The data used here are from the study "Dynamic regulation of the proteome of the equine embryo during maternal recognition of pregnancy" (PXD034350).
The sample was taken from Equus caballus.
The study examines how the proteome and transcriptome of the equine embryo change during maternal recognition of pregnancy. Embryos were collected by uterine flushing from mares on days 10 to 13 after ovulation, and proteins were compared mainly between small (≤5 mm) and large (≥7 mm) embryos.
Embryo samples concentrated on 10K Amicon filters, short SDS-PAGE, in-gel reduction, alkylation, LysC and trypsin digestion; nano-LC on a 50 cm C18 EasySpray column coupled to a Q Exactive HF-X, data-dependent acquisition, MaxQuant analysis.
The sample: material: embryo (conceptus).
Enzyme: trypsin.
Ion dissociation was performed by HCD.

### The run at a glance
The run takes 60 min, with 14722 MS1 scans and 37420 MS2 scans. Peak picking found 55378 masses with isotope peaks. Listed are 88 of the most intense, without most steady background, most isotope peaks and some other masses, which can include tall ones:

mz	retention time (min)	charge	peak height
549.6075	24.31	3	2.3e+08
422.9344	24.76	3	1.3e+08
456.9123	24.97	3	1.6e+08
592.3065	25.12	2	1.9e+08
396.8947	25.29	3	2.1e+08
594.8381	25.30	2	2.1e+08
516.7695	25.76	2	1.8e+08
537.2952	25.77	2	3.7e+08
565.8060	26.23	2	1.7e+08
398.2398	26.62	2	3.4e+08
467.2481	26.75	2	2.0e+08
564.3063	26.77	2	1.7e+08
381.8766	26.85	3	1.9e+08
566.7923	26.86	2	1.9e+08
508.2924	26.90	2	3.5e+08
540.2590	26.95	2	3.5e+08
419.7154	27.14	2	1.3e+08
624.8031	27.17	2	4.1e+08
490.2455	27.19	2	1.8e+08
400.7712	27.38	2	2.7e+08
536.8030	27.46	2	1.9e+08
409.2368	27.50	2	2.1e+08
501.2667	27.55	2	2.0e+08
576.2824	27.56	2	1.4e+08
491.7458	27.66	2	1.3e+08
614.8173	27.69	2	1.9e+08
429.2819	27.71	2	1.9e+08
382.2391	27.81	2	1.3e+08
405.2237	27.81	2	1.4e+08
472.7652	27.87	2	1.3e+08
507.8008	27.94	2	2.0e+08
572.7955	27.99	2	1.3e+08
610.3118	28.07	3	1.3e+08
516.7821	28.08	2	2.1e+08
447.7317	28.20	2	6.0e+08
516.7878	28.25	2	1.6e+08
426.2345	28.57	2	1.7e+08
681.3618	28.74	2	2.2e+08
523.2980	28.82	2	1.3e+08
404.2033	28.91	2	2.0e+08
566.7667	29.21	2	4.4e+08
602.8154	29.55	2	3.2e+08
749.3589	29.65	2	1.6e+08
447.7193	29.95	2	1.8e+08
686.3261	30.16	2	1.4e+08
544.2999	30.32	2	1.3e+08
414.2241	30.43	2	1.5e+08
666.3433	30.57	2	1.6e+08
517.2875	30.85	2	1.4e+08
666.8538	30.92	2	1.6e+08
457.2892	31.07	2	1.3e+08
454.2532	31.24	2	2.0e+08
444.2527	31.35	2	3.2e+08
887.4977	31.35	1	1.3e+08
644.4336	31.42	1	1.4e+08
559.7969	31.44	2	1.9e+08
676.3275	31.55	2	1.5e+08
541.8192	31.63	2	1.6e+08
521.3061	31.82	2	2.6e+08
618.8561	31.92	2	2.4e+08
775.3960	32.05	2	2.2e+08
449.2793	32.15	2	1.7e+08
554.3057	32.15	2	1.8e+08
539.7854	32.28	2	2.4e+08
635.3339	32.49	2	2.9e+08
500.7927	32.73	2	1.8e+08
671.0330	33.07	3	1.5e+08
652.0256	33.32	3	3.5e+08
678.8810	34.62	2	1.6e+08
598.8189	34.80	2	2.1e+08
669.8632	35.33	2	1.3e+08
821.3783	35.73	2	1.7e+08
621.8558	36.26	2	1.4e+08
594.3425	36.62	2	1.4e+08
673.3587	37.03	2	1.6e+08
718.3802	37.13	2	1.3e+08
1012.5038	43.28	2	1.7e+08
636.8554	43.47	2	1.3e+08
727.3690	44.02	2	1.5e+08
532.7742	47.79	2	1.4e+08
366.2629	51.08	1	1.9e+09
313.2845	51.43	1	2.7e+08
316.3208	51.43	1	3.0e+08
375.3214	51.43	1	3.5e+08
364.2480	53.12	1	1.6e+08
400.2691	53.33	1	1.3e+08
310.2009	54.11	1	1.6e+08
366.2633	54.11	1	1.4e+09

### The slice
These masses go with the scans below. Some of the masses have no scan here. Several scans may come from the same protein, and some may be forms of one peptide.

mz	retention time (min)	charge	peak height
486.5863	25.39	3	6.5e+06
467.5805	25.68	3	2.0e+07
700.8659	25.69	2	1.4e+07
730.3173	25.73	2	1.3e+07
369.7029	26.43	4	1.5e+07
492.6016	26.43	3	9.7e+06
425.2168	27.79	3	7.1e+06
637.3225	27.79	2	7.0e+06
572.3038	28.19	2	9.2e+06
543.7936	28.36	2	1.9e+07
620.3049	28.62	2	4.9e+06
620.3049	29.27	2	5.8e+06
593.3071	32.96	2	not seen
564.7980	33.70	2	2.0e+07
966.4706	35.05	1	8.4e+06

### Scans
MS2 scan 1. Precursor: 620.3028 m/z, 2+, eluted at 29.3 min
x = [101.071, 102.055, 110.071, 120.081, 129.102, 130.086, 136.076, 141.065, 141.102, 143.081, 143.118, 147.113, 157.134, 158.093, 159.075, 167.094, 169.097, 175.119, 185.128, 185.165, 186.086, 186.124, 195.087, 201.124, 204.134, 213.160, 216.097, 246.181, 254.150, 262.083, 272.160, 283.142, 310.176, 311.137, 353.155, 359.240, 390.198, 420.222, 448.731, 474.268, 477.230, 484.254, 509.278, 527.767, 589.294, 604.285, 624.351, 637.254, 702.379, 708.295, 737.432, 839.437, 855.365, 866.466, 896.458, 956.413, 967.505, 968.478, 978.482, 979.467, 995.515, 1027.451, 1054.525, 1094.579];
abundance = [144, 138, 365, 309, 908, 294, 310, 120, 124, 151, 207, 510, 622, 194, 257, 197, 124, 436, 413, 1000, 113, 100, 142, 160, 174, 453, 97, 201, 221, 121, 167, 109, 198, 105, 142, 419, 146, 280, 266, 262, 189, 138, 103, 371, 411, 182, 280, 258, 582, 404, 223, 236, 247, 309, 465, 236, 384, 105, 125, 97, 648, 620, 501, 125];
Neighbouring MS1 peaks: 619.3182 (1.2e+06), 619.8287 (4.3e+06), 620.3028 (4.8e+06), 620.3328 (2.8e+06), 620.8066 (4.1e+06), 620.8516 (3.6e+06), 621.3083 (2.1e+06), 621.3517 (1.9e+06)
Identified fragments: {"y1+ +K": 147.113, "y3+ +GE[Carbamidomethyl]": 390.198, "y4+ +S": 477.230, "y5+ +C[Carbamidomethyl]": 637.254, "y6+ +A": 708.295, "y7+ +F": 855.365, "y8+ +T": 956.413, "y9+ +A": 1027.451, "b2+ +VI": 213.160, "y1-H2O+": 129.102, "y1-NH3+": 130.086, "a2+": 185.165, "imm F": 120.081}
Putative IDs: {"VIATFAC[Carbamidomethyl]SGE[Carbamidomethyl]K": "medium"}

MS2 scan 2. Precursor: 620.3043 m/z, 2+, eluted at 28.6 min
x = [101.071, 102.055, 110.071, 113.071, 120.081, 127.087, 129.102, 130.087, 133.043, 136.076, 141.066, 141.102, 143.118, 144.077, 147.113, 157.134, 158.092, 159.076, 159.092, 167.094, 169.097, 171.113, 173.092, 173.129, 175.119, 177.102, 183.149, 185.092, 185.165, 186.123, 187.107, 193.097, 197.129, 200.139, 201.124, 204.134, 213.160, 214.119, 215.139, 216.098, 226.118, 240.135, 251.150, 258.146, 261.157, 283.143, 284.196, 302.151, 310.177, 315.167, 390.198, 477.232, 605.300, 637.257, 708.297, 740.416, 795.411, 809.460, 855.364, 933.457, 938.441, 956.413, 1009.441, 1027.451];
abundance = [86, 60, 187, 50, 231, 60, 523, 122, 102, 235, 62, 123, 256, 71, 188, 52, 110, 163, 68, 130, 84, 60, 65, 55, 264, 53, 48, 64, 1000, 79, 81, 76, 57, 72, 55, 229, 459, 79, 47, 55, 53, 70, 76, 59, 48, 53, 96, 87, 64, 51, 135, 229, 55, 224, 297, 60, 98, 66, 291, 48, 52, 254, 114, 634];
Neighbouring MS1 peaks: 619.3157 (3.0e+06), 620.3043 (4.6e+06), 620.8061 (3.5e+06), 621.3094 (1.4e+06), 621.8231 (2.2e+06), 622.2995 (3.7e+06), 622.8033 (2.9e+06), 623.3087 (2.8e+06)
Identified fragments: {"y1+ +K": 147.113, "y3+ +GE[Carbamidomethyl]": 390.198, "y4+ +S": 477.232, "y5+ +C[Carbamidomethyl]": 637.257, "y6+ +A": 708.297, "y7+ +F": 855.364, "y8+ +T": 956.413, "y9+ +A": 1027.451, "b2+ +VI": 213.160, "b3+ +A": 284.196, "y1-H2O+": 129.102, "y1-NH3+": 130.087, "y2-H2O+": 315.167, "y9-H2O+": 1009.441, "a2+": 185.165, "int. AT": 173.092, "imm F": 120.081, "imm C(cam)": 133.043}
Putative IDs: {"VIATFAC[Carbamidomethyl]SGE[Carbamidomethyl]K": "medium"}

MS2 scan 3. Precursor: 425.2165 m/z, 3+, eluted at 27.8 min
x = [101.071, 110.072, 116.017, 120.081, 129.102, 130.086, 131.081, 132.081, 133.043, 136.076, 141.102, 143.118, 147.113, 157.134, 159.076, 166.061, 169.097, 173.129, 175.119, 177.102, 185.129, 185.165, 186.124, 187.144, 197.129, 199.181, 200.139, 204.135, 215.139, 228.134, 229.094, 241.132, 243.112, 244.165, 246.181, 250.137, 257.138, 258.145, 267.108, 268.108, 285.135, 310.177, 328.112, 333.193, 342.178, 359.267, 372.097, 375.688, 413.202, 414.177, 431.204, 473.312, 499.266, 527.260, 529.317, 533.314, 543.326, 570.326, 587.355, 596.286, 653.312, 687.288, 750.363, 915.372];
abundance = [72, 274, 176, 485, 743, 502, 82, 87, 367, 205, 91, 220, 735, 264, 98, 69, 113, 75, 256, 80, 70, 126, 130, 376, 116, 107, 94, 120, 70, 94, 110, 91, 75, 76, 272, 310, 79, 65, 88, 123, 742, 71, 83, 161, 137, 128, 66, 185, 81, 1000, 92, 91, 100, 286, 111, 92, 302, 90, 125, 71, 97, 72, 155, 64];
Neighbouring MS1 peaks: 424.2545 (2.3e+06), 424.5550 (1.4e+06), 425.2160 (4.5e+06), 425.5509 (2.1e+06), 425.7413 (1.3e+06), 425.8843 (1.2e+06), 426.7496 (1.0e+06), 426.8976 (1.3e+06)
Identified fragments: {"y1+ +K": 147.113, "y2+ +V": 246.181, "y3+ +L": 359.267, "y4+ +N": 473.312, "y5+ +N": 587.355, "b2+ +FH": 285.135, "b3+ +E": 414.177, "b4+ +I": 527.260, "b5+ +C[Carbamidomethyl]": 687.288, "b7+ +NN": 915.372, "y1-H2O+": 129.102, "y1-NH3+": 130.086, "y5-NH3+": 570.326, "a2+": 257.138, "a4+": 499.266, "int. NL-CO": 200.139, "int. NL": 228.134, "int. NN": 229.094, "int. HE": 267.108, "int. NNL": 342.178, "imm H": 110.072, "imm F": 120.081, "imm C(cam)": 133.043}
Putative IDs: {"FHEIC[Carbamidomethyl]NNLVK": "high"}

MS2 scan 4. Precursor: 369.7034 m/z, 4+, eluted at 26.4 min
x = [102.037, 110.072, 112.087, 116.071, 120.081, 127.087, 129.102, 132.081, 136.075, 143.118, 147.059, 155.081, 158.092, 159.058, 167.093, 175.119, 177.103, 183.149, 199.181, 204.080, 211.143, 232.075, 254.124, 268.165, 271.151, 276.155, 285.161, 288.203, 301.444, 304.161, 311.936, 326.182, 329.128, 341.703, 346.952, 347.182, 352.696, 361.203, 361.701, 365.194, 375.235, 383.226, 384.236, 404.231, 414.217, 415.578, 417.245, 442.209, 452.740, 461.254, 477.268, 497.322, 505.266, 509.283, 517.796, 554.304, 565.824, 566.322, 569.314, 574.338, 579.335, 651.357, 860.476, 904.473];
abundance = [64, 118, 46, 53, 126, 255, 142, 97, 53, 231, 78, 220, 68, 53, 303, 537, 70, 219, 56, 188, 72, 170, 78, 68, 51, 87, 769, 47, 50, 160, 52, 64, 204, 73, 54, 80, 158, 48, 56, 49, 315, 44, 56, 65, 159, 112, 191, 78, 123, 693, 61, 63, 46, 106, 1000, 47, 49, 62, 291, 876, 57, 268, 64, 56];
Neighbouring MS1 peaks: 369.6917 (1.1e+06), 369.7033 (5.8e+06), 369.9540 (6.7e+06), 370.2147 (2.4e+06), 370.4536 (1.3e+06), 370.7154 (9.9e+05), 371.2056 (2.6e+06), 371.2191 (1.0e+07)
Identified fragments: {"y1+ +R": 175.119, "y2+ +E": 304.161, "y3+ +L": 417.245, "y4+ +H": 554.304, "y5+ +P": 651.357, "y5++": 326.182, "y6++ +R": 404.231, "y7++ +N": 461.254, "y8++ +I": 517.796, "y9++ +L": 574.338, "y9+++": 383.226, "y10+++ +P": 415.578, "y10++++": 311.936, "b2+ +[Carbamyl]-MG": 232.075, "b3+ +P": 329.128, "b4+ +L": 442.209, "y1-NH3+": 158.092, "y8-NH3++": 509.283, "y9-NH3++": 565.824, "b8-H2O+": 904.473, "b8-H2O++": 452.740, "a1+": 147.059, "a2+": 204.080, "a4+": 414.217, "int. GP-CO": 127.087, "int. GP": 155.081, "int. PL-CO": 183.149, "int. PL": 211.143, "int. GPL": 268.165, "int. NR": 271.151, "int. INR": 384.236, "int. LINR": 497.322, "int. NRPH": 505.266, "imm H": 110.072, "imm R-NH3": 112.087, "y9-NH3++ M+1": 566.322}
Putative IDs: {"[Carbamyl]-MGPLINRPHLER": "fairly high"}

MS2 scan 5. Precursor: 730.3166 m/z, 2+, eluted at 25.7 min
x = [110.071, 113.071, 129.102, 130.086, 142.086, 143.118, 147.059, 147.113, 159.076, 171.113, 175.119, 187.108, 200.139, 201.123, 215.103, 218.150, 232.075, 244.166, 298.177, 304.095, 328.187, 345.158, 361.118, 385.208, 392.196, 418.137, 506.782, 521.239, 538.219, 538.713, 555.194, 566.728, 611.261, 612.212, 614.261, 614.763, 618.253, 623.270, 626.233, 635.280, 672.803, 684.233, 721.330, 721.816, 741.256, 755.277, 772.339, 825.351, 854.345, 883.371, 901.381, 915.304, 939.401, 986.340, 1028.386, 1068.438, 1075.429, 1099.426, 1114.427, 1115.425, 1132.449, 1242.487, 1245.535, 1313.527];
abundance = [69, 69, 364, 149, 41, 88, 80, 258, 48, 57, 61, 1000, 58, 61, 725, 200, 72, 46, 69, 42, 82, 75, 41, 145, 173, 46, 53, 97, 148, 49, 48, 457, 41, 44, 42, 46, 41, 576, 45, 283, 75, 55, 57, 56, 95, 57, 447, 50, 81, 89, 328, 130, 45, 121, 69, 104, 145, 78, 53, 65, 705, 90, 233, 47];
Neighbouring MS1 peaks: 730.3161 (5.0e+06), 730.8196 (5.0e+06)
Identified fragments: nothing assigned
Putative IDs: unknown

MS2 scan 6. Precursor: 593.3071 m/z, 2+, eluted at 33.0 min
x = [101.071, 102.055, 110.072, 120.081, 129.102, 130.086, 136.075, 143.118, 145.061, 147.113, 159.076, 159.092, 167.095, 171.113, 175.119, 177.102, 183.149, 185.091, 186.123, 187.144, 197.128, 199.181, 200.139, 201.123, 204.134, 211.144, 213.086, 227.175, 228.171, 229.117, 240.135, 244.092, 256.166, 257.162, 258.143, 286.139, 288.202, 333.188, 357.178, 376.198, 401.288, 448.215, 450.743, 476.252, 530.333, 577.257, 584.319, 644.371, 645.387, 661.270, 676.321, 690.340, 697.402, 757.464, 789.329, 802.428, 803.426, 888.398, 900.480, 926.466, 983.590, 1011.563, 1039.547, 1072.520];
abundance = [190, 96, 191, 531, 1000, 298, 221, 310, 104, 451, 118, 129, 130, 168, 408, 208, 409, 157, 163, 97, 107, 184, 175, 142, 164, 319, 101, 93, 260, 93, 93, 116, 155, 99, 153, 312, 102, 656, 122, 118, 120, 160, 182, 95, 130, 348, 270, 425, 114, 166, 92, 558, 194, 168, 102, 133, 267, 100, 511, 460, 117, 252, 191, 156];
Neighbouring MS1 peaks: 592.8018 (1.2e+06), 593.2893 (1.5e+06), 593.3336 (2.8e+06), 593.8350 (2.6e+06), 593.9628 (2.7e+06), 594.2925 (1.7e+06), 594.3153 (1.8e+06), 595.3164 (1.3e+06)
Identified fragments: nothing assigned
Putative IDs: unknown

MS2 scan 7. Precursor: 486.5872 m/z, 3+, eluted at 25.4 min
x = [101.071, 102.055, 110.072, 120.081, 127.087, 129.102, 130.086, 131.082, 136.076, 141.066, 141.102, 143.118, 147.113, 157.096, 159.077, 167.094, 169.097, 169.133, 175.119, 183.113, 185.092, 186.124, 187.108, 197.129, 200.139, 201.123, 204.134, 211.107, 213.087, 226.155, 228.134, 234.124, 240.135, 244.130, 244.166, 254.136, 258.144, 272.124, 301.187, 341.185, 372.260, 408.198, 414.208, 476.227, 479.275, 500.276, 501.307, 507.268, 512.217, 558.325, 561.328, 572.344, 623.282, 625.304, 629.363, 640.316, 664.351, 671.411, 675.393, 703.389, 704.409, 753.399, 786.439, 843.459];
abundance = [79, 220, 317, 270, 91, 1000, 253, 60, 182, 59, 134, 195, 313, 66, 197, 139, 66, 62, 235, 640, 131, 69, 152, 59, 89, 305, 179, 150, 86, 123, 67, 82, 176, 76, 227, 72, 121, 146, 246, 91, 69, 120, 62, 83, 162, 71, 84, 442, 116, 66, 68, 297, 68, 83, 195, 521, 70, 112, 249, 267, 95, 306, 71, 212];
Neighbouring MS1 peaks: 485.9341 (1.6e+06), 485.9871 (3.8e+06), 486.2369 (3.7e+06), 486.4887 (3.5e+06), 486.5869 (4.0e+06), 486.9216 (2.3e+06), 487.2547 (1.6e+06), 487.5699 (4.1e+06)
Identified fragments: {"y1+ +K": 147.113, "y2+ +P": 244.166, "y3+ +K": 372.260, "y4+ +E": 501.307, "y5+ +A": 572.344, "y6+ +V": 671.411, "y7+ +D[Carbamidomethyl]": 843.459, "y9++ +GV": 500.276, "y1-H2O+": 129.102, "y1-NH3+": 130.086, "y2-H2O+": 226.155, "b2-H2O+": 211.107, "a1+": 102.055, "a2+": 201.123, "int. TGV-H2O": 240.135, "int. TGV": 258.144}
Putative IDs: {"EVETGVD[Carbamidomethyl]VAEKPK": "low", "EVETGVDVAE[Carbamidomethyl]KPK": "very low"}
The peaks do not settle the modification site.

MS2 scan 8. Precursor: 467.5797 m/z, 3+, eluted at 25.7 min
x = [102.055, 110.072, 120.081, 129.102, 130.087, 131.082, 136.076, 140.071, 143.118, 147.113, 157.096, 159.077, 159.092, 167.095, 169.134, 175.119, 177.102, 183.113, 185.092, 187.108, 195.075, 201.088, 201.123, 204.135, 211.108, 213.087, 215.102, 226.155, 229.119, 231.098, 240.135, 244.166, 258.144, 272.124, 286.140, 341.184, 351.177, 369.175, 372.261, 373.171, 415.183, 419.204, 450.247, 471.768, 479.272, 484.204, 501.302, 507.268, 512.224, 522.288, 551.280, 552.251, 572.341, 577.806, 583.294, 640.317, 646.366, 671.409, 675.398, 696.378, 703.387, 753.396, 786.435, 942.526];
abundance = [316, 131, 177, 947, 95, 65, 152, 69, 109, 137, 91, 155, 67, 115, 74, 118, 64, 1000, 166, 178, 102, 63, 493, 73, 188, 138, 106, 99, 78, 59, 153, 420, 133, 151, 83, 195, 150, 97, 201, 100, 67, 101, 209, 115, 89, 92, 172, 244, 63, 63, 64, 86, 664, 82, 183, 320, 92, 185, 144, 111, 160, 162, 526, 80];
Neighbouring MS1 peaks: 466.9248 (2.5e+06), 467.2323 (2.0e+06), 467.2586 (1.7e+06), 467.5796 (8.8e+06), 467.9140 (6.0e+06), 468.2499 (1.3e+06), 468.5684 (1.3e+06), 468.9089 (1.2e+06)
Identified fragments: {"y1+ +K": 147.113, "y2+ +P": 244.166, "y3+ +K": 372.261, "y4+ +E": 501.302, "y5+ +A": 572.341, "y6+ +V": 671.409, "y7+ +D": 786.435, "y9+ +GV": 942.526, "y9++": 471.768, "y10++ +T": 522.288, "b2+ +EV": 229.119, "y1-H2O+": 129.102, "y1-NH3+": 130.087, "y2-H2O+": 226.155, "y11-H2O++": 577.806, "b2-H2O+": 211.108, "a1+": 102.055, "a2+": 201.123, "int. TGV-H2O": 240.135, "int. TGV": 258.144, "int. GVD": 272.124, "int. DVA": 286.140, "int. TGVD": 373.171, "int. DVAE": 415.183}
Putative IDs: {"EVETGVDVAEKPK": "high"}

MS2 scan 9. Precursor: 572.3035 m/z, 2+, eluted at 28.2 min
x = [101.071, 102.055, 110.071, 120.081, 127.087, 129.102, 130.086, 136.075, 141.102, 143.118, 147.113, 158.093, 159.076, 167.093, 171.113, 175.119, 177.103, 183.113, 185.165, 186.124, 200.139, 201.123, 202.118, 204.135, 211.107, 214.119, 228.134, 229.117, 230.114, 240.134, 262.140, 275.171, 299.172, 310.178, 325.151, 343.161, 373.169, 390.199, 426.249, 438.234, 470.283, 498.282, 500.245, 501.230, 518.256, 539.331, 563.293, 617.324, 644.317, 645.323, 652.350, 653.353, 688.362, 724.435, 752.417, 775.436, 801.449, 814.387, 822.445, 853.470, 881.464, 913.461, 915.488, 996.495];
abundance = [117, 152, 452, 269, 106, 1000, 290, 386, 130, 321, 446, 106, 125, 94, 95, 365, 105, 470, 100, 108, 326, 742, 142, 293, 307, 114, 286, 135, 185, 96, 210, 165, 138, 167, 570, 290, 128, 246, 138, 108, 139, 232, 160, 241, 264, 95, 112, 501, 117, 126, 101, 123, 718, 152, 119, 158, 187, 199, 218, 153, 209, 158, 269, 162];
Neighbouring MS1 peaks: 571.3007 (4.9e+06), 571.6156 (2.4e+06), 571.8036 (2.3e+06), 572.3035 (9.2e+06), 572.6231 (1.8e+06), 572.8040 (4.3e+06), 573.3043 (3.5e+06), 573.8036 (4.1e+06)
Identified fragments: {"y1+ +K": 147.113, "y3+ +D[Carbamidomethyl]A": 390.199, "y4+ +Q": 518.256, "y5+ +V": 617.324, "y6+ +A": 688.362, "y7+ +L": 801.449, "y8+ +N": 915.488, "b2+ +EV": 229.117, "b3+ +N": 343.161, "y1-H2O+": 129.102, "y1-NH3+": 130.086, "y2-H2O+": 200.139, "y3-NH3+": 373.169, "y4-H2O+": 500.245, "y4-NH3+": 501.230, "b2-H2O+": 211.107, "b3-H2O+": 325.151, "b4-H2O+": 438.234, "a1+": 102.055, "a2+": 201.123, "precursor-H2O++": 563.293, "int. NLA": 299.172, "imm Q": 101.071}
Putative IDs: {"EVNLAVQD[Carbamidomethyl]AK": "medium"}

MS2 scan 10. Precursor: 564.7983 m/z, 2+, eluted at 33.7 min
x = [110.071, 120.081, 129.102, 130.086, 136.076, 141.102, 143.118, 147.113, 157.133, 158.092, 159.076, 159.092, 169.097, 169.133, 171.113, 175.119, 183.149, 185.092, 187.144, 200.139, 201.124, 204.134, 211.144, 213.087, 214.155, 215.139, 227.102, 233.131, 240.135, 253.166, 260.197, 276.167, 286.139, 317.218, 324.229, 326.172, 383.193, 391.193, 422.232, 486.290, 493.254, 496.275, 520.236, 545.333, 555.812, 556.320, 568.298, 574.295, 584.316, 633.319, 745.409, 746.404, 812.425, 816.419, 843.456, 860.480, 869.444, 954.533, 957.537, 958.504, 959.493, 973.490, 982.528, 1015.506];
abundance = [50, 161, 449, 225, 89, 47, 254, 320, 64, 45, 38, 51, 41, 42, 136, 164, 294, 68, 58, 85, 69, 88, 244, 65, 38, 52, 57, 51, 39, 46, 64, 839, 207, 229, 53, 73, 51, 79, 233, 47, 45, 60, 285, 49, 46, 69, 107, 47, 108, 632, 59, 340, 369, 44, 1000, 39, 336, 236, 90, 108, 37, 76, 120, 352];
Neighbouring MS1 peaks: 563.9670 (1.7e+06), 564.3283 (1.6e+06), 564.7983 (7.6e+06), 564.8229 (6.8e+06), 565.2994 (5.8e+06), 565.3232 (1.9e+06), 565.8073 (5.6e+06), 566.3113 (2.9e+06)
Identified fragments: {"y1+ +R": 175.119, "y2+ +T": 276.167, "y3+ +D": 391.193, "y4+ +E": 520.236, "y5+ +L": 633.319, "y6+ +L": 746.404, "y7+ +P": 843.456, "y7++": 422.232, "y9+ +GD": 1015.506, "b2+ +IG": 171.113, "b3+ +D": 286.139, "b4+ +P": 383.193, "b5+ +L": 496.275, "y1-NH3+": 158.092, "a2+": 143.118, "int. PL-CO": 183.149, "int. DP-CO": 185.092, "int. PL": 211.144, "int. DP": 213.087, "int. PLL": 324.229, "int. DPL": 326.172, "int. PLLED": 568.298}
Putative IDs: {"IGDPLLEDTR": "high"}

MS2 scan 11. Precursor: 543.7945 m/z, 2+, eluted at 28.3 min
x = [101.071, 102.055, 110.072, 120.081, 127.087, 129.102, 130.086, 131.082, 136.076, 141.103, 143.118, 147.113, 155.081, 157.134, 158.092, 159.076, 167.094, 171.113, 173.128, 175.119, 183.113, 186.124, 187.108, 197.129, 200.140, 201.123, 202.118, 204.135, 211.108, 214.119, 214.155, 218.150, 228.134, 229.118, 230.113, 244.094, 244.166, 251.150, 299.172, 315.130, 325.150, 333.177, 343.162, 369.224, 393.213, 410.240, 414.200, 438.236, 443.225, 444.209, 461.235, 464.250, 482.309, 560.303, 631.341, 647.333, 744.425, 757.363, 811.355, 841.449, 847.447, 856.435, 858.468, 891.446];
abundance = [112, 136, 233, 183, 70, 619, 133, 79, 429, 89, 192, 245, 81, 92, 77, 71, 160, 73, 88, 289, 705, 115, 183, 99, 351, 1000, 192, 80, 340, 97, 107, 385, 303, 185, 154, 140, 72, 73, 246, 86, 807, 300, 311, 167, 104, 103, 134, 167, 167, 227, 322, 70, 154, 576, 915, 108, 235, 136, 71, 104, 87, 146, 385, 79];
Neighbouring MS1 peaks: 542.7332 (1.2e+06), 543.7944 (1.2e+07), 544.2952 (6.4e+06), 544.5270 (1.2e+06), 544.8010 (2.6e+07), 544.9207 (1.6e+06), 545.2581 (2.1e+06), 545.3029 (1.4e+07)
Identified fragments: {"y1+ +K": 147.113, "y2+ +A": 218.150, "y3+ +D": 333.177, "y4+ +Q": 461.235, "y5+ +V": 560.303, "y6+ +A": 631.341, "y7+ +L": 744.425, "y8+ +N": 858.468, "b2+ +EV": 229.118, "b3+ +N": 343.162, "y1-H2O+": 129.102, "y1-NH3+": 130.086, "y2-H2O+": 200.140, "y4-H2O+": 443.225, "y4-NH3+": 444.209, "b2-H2O+": 211.108, "b3-H2O+": 325.150, "b4-H2O+": 438.236, "a1+": 102.055, "a2+": 201.123, "int. AV-CO": 143.118, "int. AV": 171.113, "int. VN-CO": 186.124, "int. VN": 214.119, "int. NL": 228.134, "int. QD": 244.094, "int. NLA": 299.172, "int. QDA": 315.130, "int. AVQD": 414.200, "imm Q": 101.071}
Putative IDs: {"EVNLAVQDAK": "high"}

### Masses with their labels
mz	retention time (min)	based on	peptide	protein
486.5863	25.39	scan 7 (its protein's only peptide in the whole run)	EVETGVD[Carbamidomethyl]VAEKPK (uncertain)	SLC16A1, if the peptide is right (rests on one peptide)
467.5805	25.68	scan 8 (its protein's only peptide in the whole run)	EVETGVDVAEKPK	SLC16A1 (rests on one peptide)
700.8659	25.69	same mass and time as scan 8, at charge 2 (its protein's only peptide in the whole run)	EVETGVDVAEKPK	SLC16A1 (rests on one peptide)
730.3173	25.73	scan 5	unlabelled	-
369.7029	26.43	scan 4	[Carbamyl]-MGPLINRPHLER	4-trimethylaminobutyraldehyde dehydrogenase (A0A9L0S1T3)
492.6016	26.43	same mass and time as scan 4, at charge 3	[Carbamyl]-MGPLINRPHLER	4-trimethylaminobutyraldehyde dehydrogenase (A0A9L0S1T3)
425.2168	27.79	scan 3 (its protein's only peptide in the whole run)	FHEIC[Carbamidomethyl]NNLVK	ADP-ribosylation factor-like protein 6-interacting protein 1-like protein (K9K292) (rests on one peptide)
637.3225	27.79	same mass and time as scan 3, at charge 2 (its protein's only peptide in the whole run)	FHEIC[Carbamidomethyl]NNLVK	ADP-ribosylation factor-like protein 6-interacting protein 1-like protein (K9K292) (rests on one peptide)
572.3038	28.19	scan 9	EVNLAVQD[Carbamidomethyl]AK (uncertain)	4-trimethylaminobutyraldehyde dehydrogenase (A0A9L0S1T3), if the peptide is right
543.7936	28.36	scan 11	EVNLAVQDAK	4-trimethylaminobutyraldehyde dehydrogenase (A0A9L0S1T3)
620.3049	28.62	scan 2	VIATFAC[Carbamidomethyl]SGE[Carbamidomethyl]K (uncertain)	4-trimethylaminobutyraldehyde dehydrogenase (A0A9L0S1T3), if the peptide is right
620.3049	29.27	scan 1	VIATFAC[Carbamidomethyl]SGE[Carbamidomethyl]K (uncertain)	4-trimethylaminobutyraldehyde dehydrogenase (A0A9L0S1T3), if the peptide is right
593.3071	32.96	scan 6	unlabelled	-
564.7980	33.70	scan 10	IGDPLLEDTR	4-trimethylaminobutyraldehyde dehydrogenase (A0A9L0S1T3)
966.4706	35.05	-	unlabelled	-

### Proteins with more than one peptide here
- Scans 4, 10 and 11: 3 peptides of 4-trimethylaminobutyraldehyde dehydrogenase (A0A9L0S1T3). These scans cover residues 74-83 and 341-362 of its 524 residues. Scans 1, 2 and 9 may belong here too.